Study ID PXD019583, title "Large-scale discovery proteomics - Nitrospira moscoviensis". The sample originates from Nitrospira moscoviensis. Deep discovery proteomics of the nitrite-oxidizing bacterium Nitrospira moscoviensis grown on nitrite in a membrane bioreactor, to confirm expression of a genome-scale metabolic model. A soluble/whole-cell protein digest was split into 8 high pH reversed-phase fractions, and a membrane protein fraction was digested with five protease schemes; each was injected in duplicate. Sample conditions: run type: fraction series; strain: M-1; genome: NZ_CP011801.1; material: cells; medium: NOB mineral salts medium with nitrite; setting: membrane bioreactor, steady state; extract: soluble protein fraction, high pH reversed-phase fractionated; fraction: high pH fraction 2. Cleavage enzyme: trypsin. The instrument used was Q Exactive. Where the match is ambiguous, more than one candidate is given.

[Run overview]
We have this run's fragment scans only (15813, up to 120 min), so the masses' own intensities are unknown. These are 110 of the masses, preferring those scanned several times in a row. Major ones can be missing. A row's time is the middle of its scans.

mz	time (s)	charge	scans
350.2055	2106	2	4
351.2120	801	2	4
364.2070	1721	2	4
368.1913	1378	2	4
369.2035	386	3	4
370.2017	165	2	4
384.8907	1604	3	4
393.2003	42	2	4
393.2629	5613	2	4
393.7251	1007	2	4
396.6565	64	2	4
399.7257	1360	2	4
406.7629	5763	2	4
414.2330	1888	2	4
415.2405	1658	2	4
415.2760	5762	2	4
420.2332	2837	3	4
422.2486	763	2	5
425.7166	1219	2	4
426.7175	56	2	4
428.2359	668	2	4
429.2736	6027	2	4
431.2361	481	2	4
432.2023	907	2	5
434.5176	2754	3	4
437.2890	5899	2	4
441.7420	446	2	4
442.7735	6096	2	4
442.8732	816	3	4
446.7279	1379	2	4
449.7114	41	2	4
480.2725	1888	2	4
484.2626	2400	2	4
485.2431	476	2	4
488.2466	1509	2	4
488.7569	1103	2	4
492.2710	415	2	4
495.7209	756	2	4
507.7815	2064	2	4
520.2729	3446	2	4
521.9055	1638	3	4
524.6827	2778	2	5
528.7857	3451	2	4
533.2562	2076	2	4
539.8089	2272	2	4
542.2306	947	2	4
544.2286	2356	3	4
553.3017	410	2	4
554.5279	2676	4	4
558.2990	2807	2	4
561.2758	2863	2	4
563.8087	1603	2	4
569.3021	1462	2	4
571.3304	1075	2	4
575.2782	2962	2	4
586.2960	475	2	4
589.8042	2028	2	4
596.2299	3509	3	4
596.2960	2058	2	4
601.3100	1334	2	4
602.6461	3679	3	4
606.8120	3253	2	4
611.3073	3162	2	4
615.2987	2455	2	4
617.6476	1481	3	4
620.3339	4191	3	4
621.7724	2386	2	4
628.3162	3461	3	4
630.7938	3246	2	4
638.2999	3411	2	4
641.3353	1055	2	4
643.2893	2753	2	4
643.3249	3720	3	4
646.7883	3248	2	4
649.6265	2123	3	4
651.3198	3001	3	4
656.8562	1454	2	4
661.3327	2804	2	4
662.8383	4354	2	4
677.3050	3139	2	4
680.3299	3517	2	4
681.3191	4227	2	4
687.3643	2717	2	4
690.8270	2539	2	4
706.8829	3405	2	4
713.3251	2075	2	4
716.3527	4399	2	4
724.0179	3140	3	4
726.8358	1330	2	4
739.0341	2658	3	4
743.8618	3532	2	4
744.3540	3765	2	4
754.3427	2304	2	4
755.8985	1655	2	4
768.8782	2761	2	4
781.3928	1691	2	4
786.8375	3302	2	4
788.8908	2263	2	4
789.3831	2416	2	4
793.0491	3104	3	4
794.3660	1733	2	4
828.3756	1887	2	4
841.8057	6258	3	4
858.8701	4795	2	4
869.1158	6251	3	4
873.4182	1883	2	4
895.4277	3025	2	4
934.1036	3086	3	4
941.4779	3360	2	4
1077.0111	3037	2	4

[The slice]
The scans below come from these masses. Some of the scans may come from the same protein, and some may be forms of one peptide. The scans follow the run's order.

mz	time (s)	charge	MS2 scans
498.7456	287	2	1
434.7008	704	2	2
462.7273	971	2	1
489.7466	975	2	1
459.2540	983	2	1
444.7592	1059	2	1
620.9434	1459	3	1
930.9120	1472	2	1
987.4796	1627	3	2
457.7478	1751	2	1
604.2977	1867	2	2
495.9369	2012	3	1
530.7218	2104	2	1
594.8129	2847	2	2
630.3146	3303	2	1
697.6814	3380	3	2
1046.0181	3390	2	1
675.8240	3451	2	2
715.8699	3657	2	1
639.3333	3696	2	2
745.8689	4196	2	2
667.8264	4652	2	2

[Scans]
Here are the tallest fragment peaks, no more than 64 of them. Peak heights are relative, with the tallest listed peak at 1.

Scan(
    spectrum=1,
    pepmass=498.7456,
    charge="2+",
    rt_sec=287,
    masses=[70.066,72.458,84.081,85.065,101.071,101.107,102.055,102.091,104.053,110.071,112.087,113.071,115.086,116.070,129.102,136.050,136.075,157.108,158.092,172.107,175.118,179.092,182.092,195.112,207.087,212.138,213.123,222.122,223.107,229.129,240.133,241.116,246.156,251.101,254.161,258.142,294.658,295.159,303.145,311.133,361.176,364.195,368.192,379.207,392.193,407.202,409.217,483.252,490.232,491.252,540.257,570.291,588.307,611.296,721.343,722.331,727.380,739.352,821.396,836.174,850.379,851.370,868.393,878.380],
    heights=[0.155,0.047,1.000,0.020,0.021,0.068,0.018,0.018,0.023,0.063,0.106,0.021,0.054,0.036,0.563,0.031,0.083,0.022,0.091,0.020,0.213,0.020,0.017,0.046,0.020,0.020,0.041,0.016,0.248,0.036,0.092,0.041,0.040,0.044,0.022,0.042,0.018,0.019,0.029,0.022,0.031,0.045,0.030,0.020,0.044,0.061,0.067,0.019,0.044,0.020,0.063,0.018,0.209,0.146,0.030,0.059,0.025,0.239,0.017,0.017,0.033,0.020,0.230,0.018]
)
Best match: KEQAMYAR
Conf.: 90%
Close rivals: none found
Peak labels:
* 84.081 = imm. K-NH3
* 101.071 = imm. Q
* 101.107 = a1
* 102.055 = imm. E
* 104.053 = imm. M
* 112.087 = imm. R-NH3
* 136.075 = imm. Y
* 157.108 = y1-H2O
* 158.092 = y1-NH3
* 175.118 = y1
* 229.129 = y2-NH3
* 240.133 = b2-H2O
* 241.116 = b2-NH3
* 246.156 = y2
* 258.142 = b2
* 368.192 = b3-H2O
* 392.193 = y3-NH3
* 409.217 = y3
* 490.232 = p-NH3(2+)
* 540.257 = y4
* 611.296 = y5
* 722.331 = y6-NH3
* 739.352 = y6
* 850.379 = y7-H2O
* 851.370 = y7-NH3
* 868.393 = y7

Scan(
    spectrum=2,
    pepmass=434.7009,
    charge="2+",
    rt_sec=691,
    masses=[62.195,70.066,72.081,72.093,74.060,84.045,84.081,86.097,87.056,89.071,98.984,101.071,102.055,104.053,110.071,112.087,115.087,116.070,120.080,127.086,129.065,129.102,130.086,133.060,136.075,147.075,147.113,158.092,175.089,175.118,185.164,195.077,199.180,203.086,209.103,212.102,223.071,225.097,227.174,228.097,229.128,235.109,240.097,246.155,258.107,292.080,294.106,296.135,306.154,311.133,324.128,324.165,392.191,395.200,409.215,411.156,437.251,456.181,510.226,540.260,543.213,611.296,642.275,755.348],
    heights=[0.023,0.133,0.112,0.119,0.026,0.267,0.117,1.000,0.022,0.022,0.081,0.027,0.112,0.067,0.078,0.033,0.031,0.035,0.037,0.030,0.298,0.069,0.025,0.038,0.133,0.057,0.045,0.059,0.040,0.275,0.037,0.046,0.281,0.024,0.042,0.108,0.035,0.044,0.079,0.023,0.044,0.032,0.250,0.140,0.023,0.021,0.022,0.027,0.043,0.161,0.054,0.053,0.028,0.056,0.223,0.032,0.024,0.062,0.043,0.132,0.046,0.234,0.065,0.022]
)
Against scan 1, this peptide measures about 128.09 Da lighter. Recurring here: that scan's y1, y2, y3, y4 and y5.
Best match: EQAMYAR
Conf.: 99%
Close rivals: none found
Peak labels:
* 84.045 = imm. E-H2O
* 101.071 = imm. Q
* 102.055 = a1
* 104.053 = imm. M
* 112.087 = imm. R-NH3
* 136.075 = imm. Y
* 158.092 = y1-NH3
* 175.118 = y1
* 229.128 = y2-NH3
* 240.097 = b2-H2O
* 246.155 = y2
* 258.107 = b2
* 306.154 = y5(2+)
* 311.133 = b3-H2O
* 392.191 = y3-NH3
* 409.215 = y3
* 540.260 = y4
* 611.296 = y5

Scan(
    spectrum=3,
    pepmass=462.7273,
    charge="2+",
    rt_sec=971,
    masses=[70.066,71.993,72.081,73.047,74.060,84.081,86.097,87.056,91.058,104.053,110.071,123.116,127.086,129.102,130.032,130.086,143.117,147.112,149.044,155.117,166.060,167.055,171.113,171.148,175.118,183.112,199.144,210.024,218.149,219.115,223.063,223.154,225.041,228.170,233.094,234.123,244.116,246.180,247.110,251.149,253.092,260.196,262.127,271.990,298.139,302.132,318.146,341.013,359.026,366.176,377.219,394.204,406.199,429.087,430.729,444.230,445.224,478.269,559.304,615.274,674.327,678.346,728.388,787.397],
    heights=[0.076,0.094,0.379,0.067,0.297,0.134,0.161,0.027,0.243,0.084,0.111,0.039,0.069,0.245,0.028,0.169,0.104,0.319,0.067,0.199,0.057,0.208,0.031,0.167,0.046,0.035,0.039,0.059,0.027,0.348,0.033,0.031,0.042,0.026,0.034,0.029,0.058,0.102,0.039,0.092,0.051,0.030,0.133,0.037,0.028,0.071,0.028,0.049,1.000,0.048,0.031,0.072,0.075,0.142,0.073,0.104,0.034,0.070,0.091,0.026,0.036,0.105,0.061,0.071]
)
Best match: M[+15.9949]VAETMVK
Conf.: 99%
Close rivals: none found
Peak labels:
* 72.081 = imm. V
* 74.060 = imm. T
* 84.081 = imm. K-NH3
* 104.053 = imm. M
* 129.102 = y1-H2O
* 130.086 = y1-NH3
* 147.112 = y1
* 183.112 = b2-CH4SO
* 219.115 = a2
* 228.170 = y2-H2O
* 246.180 = y2
* 247.110 = b2
* 302.132 = int(AET)
* 318.146 = b3
* 377.219 = y3
* 430.729 = p-CH4SO(2+)
* 478.269 = y4
* 615.274 = b6-CH4SO
* 678.346 = y6

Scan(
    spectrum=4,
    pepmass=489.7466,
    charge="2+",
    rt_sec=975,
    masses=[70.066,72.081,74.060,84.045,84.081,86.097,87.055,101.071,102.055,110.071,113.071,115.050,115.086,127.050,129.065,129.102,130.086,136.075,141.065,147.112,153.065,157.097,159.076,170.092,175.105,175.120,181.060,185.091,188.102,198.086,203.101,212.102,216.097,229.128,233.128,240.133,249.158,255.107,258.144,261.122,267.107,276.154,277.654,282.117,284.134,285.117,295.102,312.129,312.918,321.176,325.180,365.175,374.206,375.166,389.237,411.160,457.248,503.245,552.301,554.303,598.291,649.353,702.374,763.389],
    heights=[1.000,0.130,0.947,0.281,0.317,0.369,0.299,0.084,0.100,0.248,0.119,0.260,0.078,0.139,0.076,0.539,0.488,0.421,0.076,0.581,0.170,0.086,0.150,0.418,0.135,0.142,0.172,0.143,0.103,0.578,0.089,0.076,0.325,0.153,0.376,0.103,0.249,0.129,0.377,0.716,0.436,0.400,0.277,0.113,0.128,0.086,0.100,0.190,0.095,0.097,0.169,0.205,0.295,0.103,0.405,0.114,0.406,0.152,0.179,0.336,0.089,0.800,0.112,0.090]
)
Best match: GGTNPYIEK
Conf.: 99%
Close rivals: none found
Peak labels:
* 70.066 = imm. P
* 74.060 = imm. T
* 84.045 = imm. E-H2O
* 84.081 = imm. K-NH3
* 86.097 = imm. L/I
* 87.055 = a2
* 102.055 = imm. E
* 115.050 = b2
* 129.102 = y1-H2O
* 130.086 = y1-NH3
* 136.075 = imm. Y
* 141.065 = int(GT-H2O)
* 147.112 = y1
* 159.076 = int(GT)
* 188.102 = a3
* 198.086 = b3-H2O
* 212.102 = int(NP)
* 216.097 = b3
* 233.128 = int(PY-CO)
* 258.144 = y2-H2O
* 261.122 = int(PY)
* 276.154 = y2
* 312.129 = b4-H2O
* 325.180 = y5(2+)
* 374.206 = int(PYI)
* 375.166 = int(NPY)
* 389.237 = y3
* 503.245 = int(PYIE)
* 552.301 = y4
* 649.353 = y5
* 763.389 = y6

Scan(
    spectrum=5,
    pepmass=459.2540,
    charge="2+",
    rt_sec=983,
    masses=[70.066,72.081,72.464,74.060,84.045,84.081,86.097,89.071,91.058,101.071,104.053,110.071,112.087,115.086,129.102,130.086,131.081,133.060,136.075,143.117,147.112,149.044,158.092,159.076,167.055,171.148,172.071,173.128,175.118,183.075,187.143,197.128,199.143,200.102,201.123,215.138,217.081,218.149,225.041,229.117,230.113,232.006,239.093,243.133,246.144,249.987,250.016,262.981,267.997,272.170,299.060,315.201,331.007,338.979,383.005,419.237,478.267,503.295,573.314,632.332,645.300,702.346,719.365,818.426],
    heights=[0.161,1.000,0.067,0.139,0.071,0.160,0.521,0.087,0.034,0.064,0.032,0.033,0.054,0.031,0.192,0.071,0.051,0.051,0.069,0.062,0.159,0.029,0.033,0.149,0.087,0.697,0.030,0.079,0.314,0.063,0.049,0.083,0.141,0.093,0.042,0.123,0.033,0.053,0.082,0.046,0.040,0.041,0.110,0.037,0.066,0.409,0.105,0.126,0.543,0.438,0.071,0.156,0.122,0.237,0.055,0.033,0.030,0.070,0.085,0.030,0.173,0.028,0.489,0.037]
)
Best match: VVSENTLR
Conf.: 99%
Close rivals: none found
Peak labels:
* 72.081 = imm. V
* 74.060 = imm. T
* 84.045 = imm. E-H2O
* 86.097 = imm. L/I
* 112.087 = imm. R-NH3
* 158.092 = y1-NH3
* 171.148 = a2
* 175.118 = y1
* 199.143 = b2
* 503.295 = y4
* 632.332 = y5
* 702.346 = y6-NH3
* 719.365 = y6
* 818.426 = y7

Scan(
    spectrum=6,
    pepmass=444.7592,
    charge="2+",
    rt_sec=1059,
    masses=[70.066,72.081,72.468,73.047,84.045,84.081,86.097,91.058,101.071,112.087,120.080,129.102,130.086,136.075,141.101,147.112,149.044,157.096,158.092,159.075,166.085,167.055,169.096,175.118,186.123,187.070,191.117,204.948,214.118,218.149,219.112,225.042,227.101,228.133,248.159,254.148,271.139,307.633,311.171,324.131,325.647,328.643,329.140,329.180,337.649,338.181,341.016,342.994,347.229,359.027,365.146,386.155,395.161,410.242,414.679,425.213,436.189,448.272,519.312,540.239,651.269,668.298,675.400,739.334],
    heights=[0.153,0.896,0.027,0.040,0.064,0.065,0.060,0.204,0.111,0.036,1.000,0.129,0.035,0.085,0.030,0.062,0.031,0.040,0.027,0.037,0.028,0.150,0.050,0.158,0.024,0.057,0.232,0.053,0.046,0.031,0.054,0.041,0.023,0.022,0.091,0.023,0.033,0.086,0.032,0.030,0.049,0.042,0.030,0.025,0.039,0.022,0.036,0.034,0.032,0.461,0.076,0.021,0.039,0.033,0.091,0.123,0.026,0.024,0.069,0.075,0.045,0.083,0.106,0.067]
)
Best match: GGVGVATVTK
Conf.: 99%
Close rivals: none found
Peak labels:
* 72.081 = imm. V
* 84.081 = imm. K-NH3
* 129.102 = y1-H2O
* 130.086 = y1-NH3
* 147.112 = y1
* 186.123 = a3
* 214.118 = b3
* 228.133 = int(GVA)
* 248.159 = y2
* 271.139 = b4
* 329.180 = int(GVAT)
* 347.229 = y3
* 448.272 = y4
* 519.312 = y5
* 675.400 = y7
Likely also present: FAQDSYR/2 at m/z 443.70, with y1 175.118, b2 219.112, y2 338.181, y3 425.213, y4 540.239, y5 668.298, y6 739.334

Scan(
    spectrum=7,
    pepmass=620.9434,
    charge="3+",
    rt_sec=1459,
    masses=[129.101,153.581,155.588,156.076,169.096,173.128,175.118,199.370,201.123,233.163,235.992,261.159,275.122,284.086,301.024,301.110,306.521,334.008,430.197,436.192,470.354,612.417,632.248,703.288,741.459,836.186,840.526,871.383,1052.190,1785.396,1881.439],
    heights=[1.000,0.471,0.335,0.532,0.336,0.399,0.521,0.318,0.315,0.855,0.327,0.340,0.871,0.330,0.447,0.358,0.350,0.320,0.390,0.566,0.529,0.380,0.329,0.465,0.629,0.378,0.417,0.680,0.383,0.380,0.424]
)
Best match: FLQGDETAGAPAASDHHH
Conf.: 90%
Close rivals: none found
Peak labels:
* 156.076 = y1
* 233.163 = a2
* 261.159 = b2
* 275.122 = y2-H2O
* 430.197 = y3
* 436.192 = y8(2+)
* 632.248 = y5
* 703.288 = y6
* 871.383 = y8

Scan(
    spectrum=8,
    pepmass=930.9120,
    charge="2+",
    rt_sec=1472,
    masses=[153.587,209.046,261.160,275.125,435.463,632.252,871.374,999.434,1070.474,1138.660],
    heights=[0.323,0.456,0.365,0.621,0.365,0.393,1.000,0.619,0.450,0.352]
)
Same neutral mass as scan 7, at another charge and at about the same time. The peaks in common include that scan's b2, y5 and y8.
Best match: FLQGDETAGAPAASDHHH
Conf.: 90%
Close rivals: none found
Peak labels:
* 261.160 = b2
* 275.125 = y2-H2O
* 632.252 = y5
* 871.374 = y8
* 999.434 = y10
* 1070.474 = y11

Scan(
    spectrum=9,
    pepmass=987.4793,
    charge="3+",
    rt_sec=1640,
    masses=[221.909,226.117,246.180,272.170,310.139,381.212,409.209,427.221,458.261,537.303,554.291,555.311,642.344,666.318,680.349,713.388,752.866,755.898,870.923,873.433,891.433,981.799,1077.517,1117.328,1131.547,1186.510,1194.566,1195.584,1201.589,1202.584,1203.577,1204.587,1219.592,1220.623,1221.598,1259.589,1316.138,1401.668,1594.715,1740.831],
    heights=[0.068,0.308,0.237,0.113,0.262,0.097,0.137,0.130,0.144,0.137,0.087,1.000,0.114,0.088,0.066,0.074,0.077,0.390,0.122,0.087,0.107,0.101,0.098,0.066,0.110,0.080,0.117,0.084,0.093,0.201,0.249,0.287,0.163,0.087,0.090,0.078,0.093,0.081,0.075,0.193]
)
Best match: EAKPQPTTQTHPAGNAQASTTEASPPDVK isolated at M+1
Conf.: 90%
Close rivals: none found
Peak labels:
* 226.117 = int(PQ)
* 246.180 = y2
* 310.139 = int(PPD)
* 409.209 = b4-NH3
* 427.221 = b8(2+)
* 458.261 = y4
* 537.303 = y5-H2O
* 554.291 = b5
* 555.311 = y5
* 642.344 = y6
* 666.318 = int(PTTQTH)
* 713.388 = y7
* 870.923 = y18(2+)
* 1131.547 = y11
* 1194.566 = b24-NH3(2+)
* 1201.589 = b11-H2O
* 1202.584 = y12
* 1203.577 = y24(2+)
* 1219.592 = b11
* 1316.138 = y26(2+)
* 1401.668 = y14
* 1740.831 = y18

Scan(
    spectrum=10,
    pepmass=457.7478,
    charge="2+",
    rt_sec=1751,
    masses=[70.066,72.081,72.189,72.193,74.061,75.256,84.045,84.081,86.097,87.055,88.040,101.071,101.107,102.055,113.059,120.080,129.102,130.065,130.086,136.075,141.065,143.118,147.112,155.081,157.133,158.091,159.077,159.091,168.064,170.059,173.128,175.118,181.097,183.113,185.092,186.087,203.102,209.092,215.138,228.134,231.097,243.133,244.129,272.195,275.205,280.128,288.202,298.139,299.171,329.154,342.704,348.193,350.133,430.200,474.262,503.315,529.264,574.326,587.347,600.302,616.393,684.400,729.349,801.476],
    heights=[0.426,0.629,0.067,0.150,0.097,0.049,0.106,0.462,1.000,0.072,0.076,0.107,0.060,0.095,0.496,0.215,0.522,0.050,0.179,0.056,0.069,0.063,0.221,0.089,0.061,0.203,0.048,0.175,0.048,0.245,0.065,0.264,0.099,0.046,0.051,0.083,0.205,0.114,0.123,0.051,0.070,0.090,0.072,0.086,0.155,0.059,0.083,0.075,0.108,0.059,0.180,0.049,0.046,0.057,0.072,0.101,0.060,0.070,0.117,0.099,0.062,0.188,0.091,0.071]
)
Best match: TEPGIEIR
Conf.: 90%
Close rivals: none found
Peak labels:
* 70.066 = imm. P
* 74.061 = a1
* 84.045 = imm. E-H2O
* 86.097 = imm. L/I
* 102.055 = imm. E
* 158.091 = y1-NH3
* 175.118 = y1
* 203.102 = a2
* 231.097 = b2
* 288.202 = y2
* 342.704 = y6(2+)
* 587.347 = y5
* 684.400 = y6

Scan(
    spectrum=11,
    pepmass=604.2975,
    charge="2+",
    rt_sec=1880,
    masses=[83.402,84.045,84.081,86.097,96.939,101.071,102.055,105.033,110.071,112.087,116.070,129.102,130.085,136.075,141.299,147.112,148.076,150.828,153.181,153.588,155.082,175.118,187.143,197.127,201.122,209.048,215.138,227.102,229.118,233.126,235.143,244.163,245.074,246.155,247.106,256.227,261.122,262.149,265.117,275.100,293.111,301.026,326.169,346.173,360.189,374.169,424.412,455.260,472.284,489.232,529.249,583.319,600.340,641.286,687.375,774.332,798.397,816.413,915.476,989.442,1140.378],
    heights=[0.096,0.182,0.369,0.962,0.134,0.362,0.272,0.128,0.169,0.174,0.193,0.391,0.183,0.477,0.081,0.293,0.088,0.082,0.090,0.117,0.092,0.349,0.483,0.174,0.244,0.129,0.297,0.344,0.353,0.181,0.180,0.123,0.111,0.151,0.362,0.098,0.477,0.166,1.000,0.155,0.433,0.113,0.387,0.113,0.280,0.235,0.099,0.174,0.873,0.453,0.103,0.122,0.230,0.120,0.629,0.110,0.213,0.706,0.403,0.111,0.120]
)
Best match: EYVESQPLSR
Conf.: 99%
Close rivals: none found
Peak labels:
* 84.045 = imm. E-H2O
* 86.097 = imm. L/I
* 101.071 = imm. Q
* 102.055 = a1
* 112.087 = imm. R-NH3
* 136.075 = imm. Y
* 175.118 = y1
* 201.122 = int(LS)
* 229.118 = int(VE)
* 262.149 = y2
* 265.117 = a2
* 275.100 = b2-H2O
* 293.111 = b2
* 374.169 = b3-H2O
* 455.260 = y4-NH3
* 472.284 = y4
* 583.319 = y5-NH3
* 600.340 = y5
* 687.375 = y6
* 798.397 = y7-H2O
* 816.413 = y7
* 915.476 = y8

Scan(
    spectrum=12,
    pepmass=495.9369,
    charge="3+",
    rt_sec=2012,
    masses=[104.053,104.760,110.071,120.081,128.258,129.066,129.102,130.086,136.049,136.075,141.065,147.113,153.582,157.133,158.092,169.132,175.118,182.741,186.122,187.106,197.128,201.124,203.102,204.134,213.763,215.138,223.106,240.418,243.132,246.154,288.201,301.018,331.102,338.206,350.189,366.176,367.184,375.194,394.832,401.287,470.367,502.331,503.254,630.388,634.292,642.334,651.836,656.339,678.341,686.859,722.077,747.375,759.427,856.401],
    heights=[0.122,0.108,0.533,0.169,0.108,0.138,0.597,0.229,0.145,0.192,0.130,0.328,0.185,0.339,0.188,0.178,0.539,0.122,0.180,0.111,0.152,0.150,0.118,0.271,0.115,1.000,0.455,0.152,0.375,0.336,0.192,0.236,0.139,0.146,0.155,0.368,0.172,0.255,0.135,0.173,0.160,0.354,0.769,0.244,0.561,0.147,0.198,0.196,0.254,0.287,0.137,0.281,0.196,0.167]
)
Best match: LAERGEAEQTLLR
Conf.: 99%
Close rivals: none found
Peak labels:
* 157.133 = a2
* 158.092 = y1-NH3
* 175.118 = y1
* 288.201 = y2
* 401.287 = y3
* 502.331 = y4
* 630.388 = y5
* 642.334 = y11-H2O(2+)
* 656.339 = b6
* 678.341 = y12-NH3(2+)
* 686.859 = y12(2+)
* 759.427 = y6
* 856.401 = b8

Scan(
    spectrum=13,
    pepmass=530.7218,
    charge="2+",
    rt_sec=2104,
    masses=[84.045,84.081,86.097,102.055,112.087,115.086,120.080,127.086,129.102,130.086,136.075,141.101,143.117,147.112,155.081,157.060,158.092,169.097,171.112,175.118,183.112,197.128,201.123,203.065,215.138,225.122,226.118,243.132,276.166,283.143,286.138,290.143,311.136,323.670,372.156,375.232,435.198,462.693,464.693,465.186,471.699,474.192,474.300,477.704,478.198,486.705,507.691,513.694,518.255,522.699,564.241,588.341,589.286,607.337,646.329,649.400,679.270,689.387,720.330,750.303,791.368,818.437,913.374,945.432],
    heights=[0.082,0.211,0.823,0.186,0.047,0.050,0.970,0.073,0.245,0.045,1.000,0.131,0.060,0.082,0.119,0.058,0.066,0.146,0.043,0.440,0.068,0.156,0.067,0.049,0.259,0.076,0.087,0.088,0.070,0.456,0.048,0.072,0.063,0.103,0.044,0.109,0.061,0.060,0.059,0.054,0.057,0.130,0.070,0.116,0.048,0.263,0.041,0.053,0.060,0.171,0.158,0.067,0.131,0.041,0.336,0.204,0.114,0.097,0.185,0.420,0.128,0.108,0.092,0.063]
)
Best match: FYADEMER
Conf.: 99%
Close rivals: none found
Peak labels:
* 84.045 = imm. E-H2O
* 102.055 = imm. E
* 112.087 = imm. R-NH3
* 120.080 = imm. F
* 136.075 = imm. Y
* 158.092 = y1-NH3
* 175.118 = y1
* 283.143 = a2
* 311.136 = b2
* 435.198 = y3
* 564.241 = y4
* 679.270 = y5
* 750.303 = y6
* 913.374 = y7
Likely also present: IGPAMAVEDR/2 at m/z 529.77, with b2 171.112, y2 290.143, y4 518.255, y5 589.286, y6 720.330, y7 791.368

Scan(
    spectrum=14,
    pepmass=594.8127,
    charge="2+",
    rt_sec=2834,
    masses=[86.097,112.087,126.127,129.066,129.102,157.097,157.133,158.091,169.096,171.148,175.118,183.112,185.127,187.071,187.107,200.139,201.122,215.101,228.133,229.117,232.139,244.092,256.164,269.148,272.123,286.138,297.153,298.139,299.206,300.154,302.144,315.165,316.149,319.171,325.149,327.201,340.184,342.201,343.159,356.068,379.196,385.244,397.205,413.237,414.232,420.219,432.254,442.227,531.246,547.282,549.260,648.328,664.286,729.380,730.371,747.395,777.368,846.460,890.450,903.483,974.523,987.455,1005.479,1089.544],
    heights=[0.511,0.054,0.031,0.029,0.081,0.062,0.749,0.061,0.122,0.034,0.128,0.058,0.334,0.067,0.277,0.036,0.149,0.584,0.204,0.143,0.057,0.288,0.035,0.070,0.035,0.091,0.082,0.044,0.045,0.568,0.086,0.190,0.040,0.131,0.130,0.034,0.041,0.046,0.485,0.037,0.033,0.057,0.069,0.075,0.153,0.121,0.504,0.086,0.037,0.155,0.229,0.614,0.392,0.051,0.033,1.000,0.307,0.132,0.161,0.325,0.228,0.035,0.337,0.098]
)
Best match: VDAGVVTDLSGR
Conf.: 99%
Close rivals: none found
Peak labels:
* 86.097 = imm. L/I
* 112.087 = imm. R-NH3
* 129.066 = int(AG)
* 129.102 = int(GV-CO)
* 157.097 = int(GV)
* 158.091 = y1-NH3
* 175.118 = y1
* 183.112 = int(VT-H2O)
* 187.071 = int(DA)
* 187.107 = a2
* 201.122 = int(VT)
* 215.101 = b2
* 228.133 = int(AGV)
* 229.117 = int(DL)
* 232.139 = y2
* 244.092 = int(DAG)
* 256.164 = int(GVV)
* 286.138 = b3
* 298.139 = int(VTD-H2O)
* 302.144 = y3-NH3
* 315.165 = a4
* 316.149 = int(VTD)
* 319.171 = y3
* 325.149 = b4-H2O
* 327.201 = int(AGVV)
* 343.159 = b4
* 414.232 = a5
* 432.254 = y4
* 442.227 = b5
* 547.282 = y5
* 648.328 = y6
* 729.380 = y7-H2O
* 730.371 = y7-NH3
* 747.395 = y7
* 846.460 = y8
* 903.483 = y9
* 974.523 = y10
* 1089.544 = y11
Likely also present: AIDLIDETGSR/2 at m/z 595.30, with b2 185.127, b3 300.154, b4 413.237, y4 420.219, y5 549.260, y6 664.286, y7 777.368, y8 890.450, y9 1005.479

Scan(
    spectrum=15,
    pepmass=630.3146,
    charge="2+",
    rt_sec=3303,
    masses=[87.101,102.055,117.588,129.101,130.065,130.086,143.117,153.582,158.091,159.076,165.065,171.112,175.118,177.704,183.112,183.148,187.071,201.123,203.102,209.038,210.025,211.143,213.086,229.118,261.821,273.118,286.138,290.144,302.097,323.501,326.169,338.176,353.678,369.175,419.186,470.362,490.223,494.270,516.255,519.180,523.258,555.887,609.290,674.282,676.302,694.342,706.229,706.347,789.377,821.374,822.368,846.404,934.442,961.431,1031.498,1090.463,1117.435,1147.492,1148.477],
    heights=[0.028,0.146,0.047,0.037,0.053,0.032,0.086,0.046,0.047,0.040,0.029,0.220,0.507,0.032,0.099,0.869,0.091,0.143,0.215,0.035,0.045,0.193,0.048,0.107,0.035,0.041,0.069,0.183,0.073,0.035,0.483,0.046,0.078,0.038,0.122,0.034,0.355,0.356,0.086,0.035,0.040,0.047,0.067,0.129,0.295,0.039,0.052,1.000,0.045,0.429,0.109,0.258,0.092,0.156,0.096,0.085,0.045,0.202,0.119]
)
Best match: LDPIDPDGVYR
Conf.: 99%
Close rivals: none found
Peak labels:
* 158.091 = y1-NH3
* 175.118 = y1
* 183.148 = int(PI-CO)
* 201.123 = a2
* 211.143 = int(PI)
* 213.086 = int(DP)
* 229.118 = b2
* 326.169 = b3
* 353.678 = y6(2+)
* 369.175 = int(PDGV)
* 494.270 = y4
* 516.255 = y9(2+)
* 609.290 = y5
* 706.347 = y6
* 821.374 = y7
Likely also present: IGEDGLWAEDR/2 at m/z 630.79, with b2 171.112, y2 290.144, y3 419.186, y4 490.223, y5 676.302, y7 846.404, y8 961.431, y10 1147.492

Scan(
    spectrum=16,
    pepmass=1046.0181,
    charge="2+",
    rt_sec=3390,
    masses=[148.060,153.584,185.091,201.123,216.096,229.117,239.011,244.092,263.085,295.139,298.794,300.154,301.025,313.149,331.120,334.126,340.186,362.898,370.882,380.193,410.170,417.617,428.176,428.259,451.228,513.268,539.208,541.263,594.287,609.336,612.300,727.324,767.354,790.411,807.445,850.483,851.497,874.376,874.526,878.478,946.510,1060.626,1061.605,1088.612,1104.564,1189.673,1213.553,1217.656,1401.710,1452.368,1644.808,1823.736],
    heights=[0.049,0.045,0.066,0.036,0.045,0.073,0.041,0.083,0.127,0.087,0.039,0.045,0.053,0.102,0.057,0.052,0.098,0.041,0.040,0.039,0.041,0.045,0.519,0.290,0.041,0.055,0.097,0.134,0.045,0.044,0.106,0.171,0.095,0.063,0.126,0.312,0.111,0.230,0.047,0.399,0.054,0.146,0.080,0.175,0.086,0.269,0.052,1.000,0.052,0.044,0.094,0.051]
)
Best match: LSARPPGQAPLEPSQDLADE
Conf.: 99%
Close rivals: none found
Peak labels:
* 148.060 = y1
* 185.091 = int(PS)
* 201.123 = b2
* 216.096 = int(SQ)
* 229.117 = int(DL)
* 244.092 = int(QD)
* 263.085 = y2
* 295.139 = int(PSQ-H2O)
* 300.154 = int(DLA)
* 313.149 = int(PSQ)
* 334.126 = y3
* 340.186 = int(PLE)
* 380.193 = int(PPGQ)
* 428.176 = int(PSQD)
* 428.259 = b4
* 451.228 = int(PPGQA)
* 541.263 = int(PSQDL)
* 609.336 = b12(2+)
* 612.300 = int(PSQDLA)
* 790.411 = b8-NH3
* 807.445 = b8
* 850.483 = a9
* 874.376 = y8
* 878.478 = b9
* 1060.626 = a11
* 1088.612 = b11
* 1213.553 = y11
* 1217.656 = b12
* 1644.808 = b16

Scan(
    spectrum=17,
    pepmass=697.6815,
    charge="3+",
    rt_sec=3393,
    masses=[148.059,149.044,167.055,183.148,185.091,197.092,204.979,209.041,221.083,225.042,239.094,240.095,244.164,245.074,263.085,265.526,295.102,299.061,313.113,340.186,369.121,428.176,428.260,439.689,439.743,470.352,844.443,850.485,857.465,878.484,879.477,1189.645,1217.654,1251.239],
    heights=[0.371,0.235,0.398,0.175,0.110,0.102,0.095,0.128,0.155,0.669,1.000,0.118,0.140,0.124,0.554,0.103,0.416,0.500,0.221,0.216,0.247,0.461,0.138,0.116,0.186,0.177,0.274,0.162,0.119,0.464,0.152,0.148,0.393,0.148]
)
The same neutral mass as scan 16, at another charge and at about the same time. Shared peaks include that scan's b4, b9, b12, y1 and y2.
Best match: LSARPPGQAPLEPSQDLADE
Conf.: 90%
Close rivals: none found
Peak labels:
* 148.059 = y1
* 244.164 = a3
* 245.074 = y2-H2O
* 263.085 = y2
* 340.186 = int(PLE)
* 428.176 = int(PSQD)
* 428.260 = b4
* 439.743 = b9(2+)
* 850.485 = a9
* 878.484 = b9
* 1217.654 = b12

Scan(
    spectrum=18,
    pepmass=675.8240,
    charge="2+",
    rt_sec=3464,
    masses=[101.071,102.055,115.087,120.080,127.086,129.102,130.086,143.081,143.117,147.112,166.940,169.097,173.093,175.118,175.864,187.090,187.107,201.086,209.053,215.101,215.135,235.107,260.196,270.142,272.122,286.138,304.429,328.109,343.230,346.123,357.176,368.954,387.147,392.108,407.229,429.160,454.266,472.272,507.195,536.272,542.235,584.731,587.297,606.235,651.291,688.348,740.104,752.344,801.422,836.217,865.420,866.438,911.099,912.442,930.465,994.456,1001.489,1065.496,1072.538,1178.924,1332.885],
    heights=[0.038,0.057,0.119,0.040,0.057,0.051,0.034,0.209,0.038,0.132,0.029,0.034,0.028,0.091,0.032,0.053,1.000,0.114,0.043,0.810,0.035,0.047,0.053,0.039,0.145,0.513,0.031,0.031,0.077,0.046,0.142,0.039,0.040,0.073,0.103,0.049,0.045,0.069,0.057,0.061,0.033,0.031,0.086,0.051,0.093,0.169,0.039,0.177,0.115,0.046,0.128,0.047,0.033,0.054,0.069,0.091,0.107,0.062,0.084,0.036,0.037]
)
Best match: DVAAELTDEM[+15.9949]IK
Conf.: 99%
Close rivals: none found
Peak labels:
* 102.055 = imm. E
* 115.087 = int(AA-CO)
* 129.102 = y1-H2O
* 130.086 = y1-NH3
* 143.081 = int(AA)
* 147.112 = y1
* 173.093 = int(AE-CO)
* 187.107 = a2
* 201.086 = int(AE)
* 215.101 = b2
* 260.196 = y2
* 272.122 = int(AAE)
* 286.138 = b3
* 328.109 = int(TDE-H2O)
* 343.230 = y3-CH4SO
* 346.123 = int(TDE)
* 357.176 = b4
* 392.108 = int(DEM[+15.9949])
* 407.229 = y3
* 472.272 = y4-CH4SO
* 536.272 = y4
* 587.297 = y5-CH4SO
* 651.291 = y5
* 688.348 = y6-CH4SO
* 752.344 = y6
* 865.420 = y7
* 994.456 = y8
* 1065.496 = y9

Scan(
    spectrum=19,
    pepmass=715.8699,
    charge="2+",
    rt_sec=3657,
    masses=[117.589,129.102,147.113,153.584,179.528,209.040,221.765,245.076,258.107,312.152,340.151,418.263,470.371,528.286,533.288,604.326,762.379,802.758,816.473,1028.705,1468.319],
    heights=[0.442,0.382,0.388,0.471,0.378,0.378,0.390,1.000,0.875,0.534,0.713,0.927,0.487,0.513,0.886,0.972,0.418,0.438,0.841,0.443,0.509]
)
Best match: EDIQEVIAN[+0.9840]SLAK
Conf.: 99%
Close rivals: none found
Peak labels:
* 129.102 = y1-H2O
* 147.113 = y1
* 245.076 = b2
* 258.107 = int(QE)
* 340.151 = b3-H2O
* 418.263 = y4
* 528.286 = y10-H2O(2+)
* 533.288 = y5
* 604.326 = y6
* 816.473 = y8

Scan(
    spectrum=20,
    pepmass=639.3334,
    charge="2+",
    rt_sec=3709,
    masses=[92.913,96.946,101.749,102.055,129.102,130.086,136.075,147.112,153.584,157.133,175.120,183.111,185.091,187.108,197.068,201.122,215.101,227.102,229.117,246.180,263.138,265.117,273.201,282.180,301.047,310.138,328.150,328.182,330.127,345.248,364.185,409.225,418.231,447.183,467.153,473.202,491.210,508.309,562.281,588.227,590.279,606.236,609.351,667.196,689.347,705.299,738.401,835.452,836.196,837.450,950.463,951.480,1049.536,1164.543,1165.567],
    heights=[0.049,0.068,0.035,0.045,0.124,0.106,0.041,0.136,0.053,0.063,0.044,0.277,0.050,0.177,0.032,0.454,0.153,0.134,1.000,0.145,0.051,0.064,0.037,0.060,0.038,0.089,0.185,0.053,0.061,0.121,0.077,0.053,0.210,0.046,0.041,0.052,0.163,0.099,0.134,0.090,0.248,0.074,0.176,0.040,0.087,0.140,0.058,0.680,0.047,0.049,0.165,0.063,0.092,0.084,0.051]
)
Best match: IDVDPETYVVK
Conf.: 99%
Close rivals: none found
Peak labels:
* 102.055 = imm. E
* 129.102 = y1-H2O
* 130.086 = y1-NH3
* 136.075 = imm. Y
* 147.112 = y1
* 187.108 = int(DV-CO)
* 201.122 = a2
* 215.101 = int(DV)
* 227.102 = int(PE)
* 229.117 = b2
* 246.180 = y2
* 263.138 = int(YV)
* 265.117 = int(TY)
* 310.138 = int(PET-H2O)
* 328.150 = int(PET)
* 328.182 = b3
* 330.127 = int(DVD)
* 345.248 = y3
* 364.185 = int(TYV)
* 409.225 = y7-H2O(2+)
* 418.231 = y7(2+)
* 491.210 = int(PETY)
* 508.309 = y4
* 590.279 = int(PETYV)
* 609.351 = y5
* 689.347 = int(PETYVV)
* 738.401 = y6
* 835.452 = y7

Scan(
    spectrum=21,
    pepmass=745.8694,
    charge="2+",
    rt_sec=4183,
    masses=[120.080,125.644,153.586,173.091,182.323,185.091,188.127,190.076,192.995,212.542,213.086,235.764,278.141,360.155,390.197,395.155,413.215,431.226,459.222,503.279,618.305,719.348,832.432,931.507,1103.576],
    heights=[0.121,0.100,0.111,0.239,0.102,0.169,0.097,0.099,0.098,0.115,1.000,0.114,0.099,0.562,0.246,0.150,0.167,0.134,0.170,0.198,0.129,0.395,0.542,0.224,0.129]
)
Best match: EAPDFVLTDLNEK
Conf.: 99%
Close rivals: none found
Peak labels:
* 120.080 = imm. F
* 173.091 = a2
* 185.091 = int(PD-CO)
* 213.086 = int(PD)
* 360.155 = int(PDF)
* 390.197 = y3
* 395.155 = b4-H2O
* 459.222 = int(PDFV)
* 503.279 = y4
* 618.305 = y5
* 719.348 = y6
* 832.432 = y7
* 931.507 = y8

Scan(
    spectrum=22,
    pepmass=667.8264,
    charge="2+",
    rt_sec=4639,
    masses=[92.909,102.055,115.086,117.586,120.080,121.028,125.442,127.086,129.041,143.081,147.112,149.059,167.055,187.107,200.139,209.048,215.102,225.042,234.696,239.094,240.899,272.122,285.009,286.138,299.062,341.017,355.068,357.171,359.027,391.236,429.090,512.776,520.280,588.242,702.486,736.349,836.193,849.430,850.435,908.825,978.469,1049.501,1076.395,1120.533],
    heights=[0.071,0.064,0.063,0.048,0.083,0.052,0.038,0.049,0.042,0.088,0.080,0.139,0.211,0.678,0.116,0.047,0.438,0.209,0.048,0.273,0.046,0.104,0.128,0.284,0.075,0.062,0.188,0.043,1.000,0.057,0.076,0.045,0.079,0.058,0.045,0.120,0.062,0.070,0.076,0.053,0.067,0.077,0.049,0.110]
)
Compared with scan 18, the neutral mass is about 16.00 Da lighter. Shared peaks include scan 18's b2, b3, b4 and y1. Shifted by that mass: scan 18's y3 to 391.236, y4 to 520.280, y6 to 736.349, y7 to 849.430, y8 to 978.469.
Best match: DVAAELTDEMIK
Conf.: 99%
Close rivals: none found
Peak labels:
* 102.055 = imm. E
* 147.112 = y1
* 187.107 = a2
* 215.102 = b2
* 272.122 = int(AAE)
* 286.138 = b3
* 357.171 = b4
* 391.236 = y3
* 520.280 = y4
* 736.349 = y6
* 849.430 = y7
* 850.435 = y7 isotope
* 978.469 = y8
* 1049.501 = y9
* 1120.533 = y10

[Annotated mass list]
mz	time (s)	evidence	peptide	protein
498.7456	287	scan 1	KEQAMYAR	Penicillin-binding protein activator LpoB (A0A0K2GF46)
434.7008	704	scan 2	EQAMYAR	Penicillin-binding protein activator LpoB (A0A0K2GF46)
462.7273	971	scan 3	M[+15.9949]VAETMVK	Penicillin-binding protein activator LpoB (A0A0K2GF46)
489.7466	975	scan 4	GGTNPYIEK	fdxB
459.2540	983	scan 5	VVSENTLR	putA
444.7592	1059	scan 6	GGVGVATVTK	cbiD
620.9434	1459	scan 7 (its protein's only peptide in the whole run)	FLQGDETAGAPAASDHHH	Putative Cytochrome c (A0A0K2G829) (rests on one peptide)
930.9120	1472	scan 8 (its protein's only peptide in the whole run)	FLQGDETAGAPAASDHHH	Putative Cytochrome c (A0A0K2G829) (rests on one peptide)
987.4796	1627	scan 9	EAKPQPTTQTHPAGNAQASTTEASPPDVK isolated at M+1	SWIM-type domain-containing protein (A0A0K2G7W1)
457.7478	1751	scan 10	TEPGIEIR	cbiD
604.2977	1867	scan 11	EYVESQPLSR	putA
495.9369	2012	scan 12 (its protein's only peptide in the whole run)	LAERGEAEQTLLR	Formimidoyltransferase-cyclodeaminase (A0A0K2GIX2) (rests on one peptide)
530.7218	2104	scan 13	FYADEMER	putA
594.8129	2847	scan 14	VDAGVVTDLSGR	Penicillin-binding protein activator LpoB (A0A0K2GF46)
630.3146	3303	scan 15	LDPIDPDGVYR	putA
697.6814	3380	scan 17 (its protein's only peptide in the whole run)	LSARPPGQAPLEPSQDLADE	Lipopolysaccharide assembly protein A domain-containing protein (A0A0K2GJP5) (rests on one peptide)
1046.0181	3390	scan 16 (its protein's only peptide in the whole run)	LSARPPGQAPLEPSQDLADE	Lipopolysaccharide assembly protein A domain-containing protein (A0A0K2GJP5) (rests on one peptide)
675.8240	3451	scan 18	DVAAELTDEM[+15.9949]IK	Lipoprotein (A0A0K2GCM1)
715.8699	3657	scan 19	EDIQEVIAN[+0.9840]SLAK	Lipoprotein (A0A0K2GCM1)
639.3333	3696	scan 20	IDVDPETYVVK	ureC
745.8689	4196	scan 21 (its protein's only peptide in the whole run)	EAPDFVLTDLNEK	resA (rests on one peptide)
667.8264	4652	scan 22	DVAAELTDEMIK	Lipoprotein (A0A0K2GCM1)

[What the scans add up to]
- Scans 1, 2, 3 and 14: 4 peptides of Penicillin-binding protein activator LpoB (NITMOv2_3177, A0A0K2GF46). These scans cover residues 31-42, 50-57 and 127-134 of its 203 residues.
- Scans 5, 11, 13 and 15: 4 peptides of Bifunctional protein PutA (putA, A0A0K2GCA8). These scans cover residues 224-234, 451-460, 620-627 and 985-992 of its 999 residues.
- Scans 6 and 10: 2 peptides of Cobalt-precorrin-5B C(1)-methyltransferase (cbiD, A0A0K2GAP4). These scans cover residues 83-100 of its 356 residues.
- Scans 18, 19 and 22: 2 peptides of Lipoprotein (NITMOv2_2289, A0A0K2GCM1). These scans cover residues 58-70 and 183-194 of its 205 residues.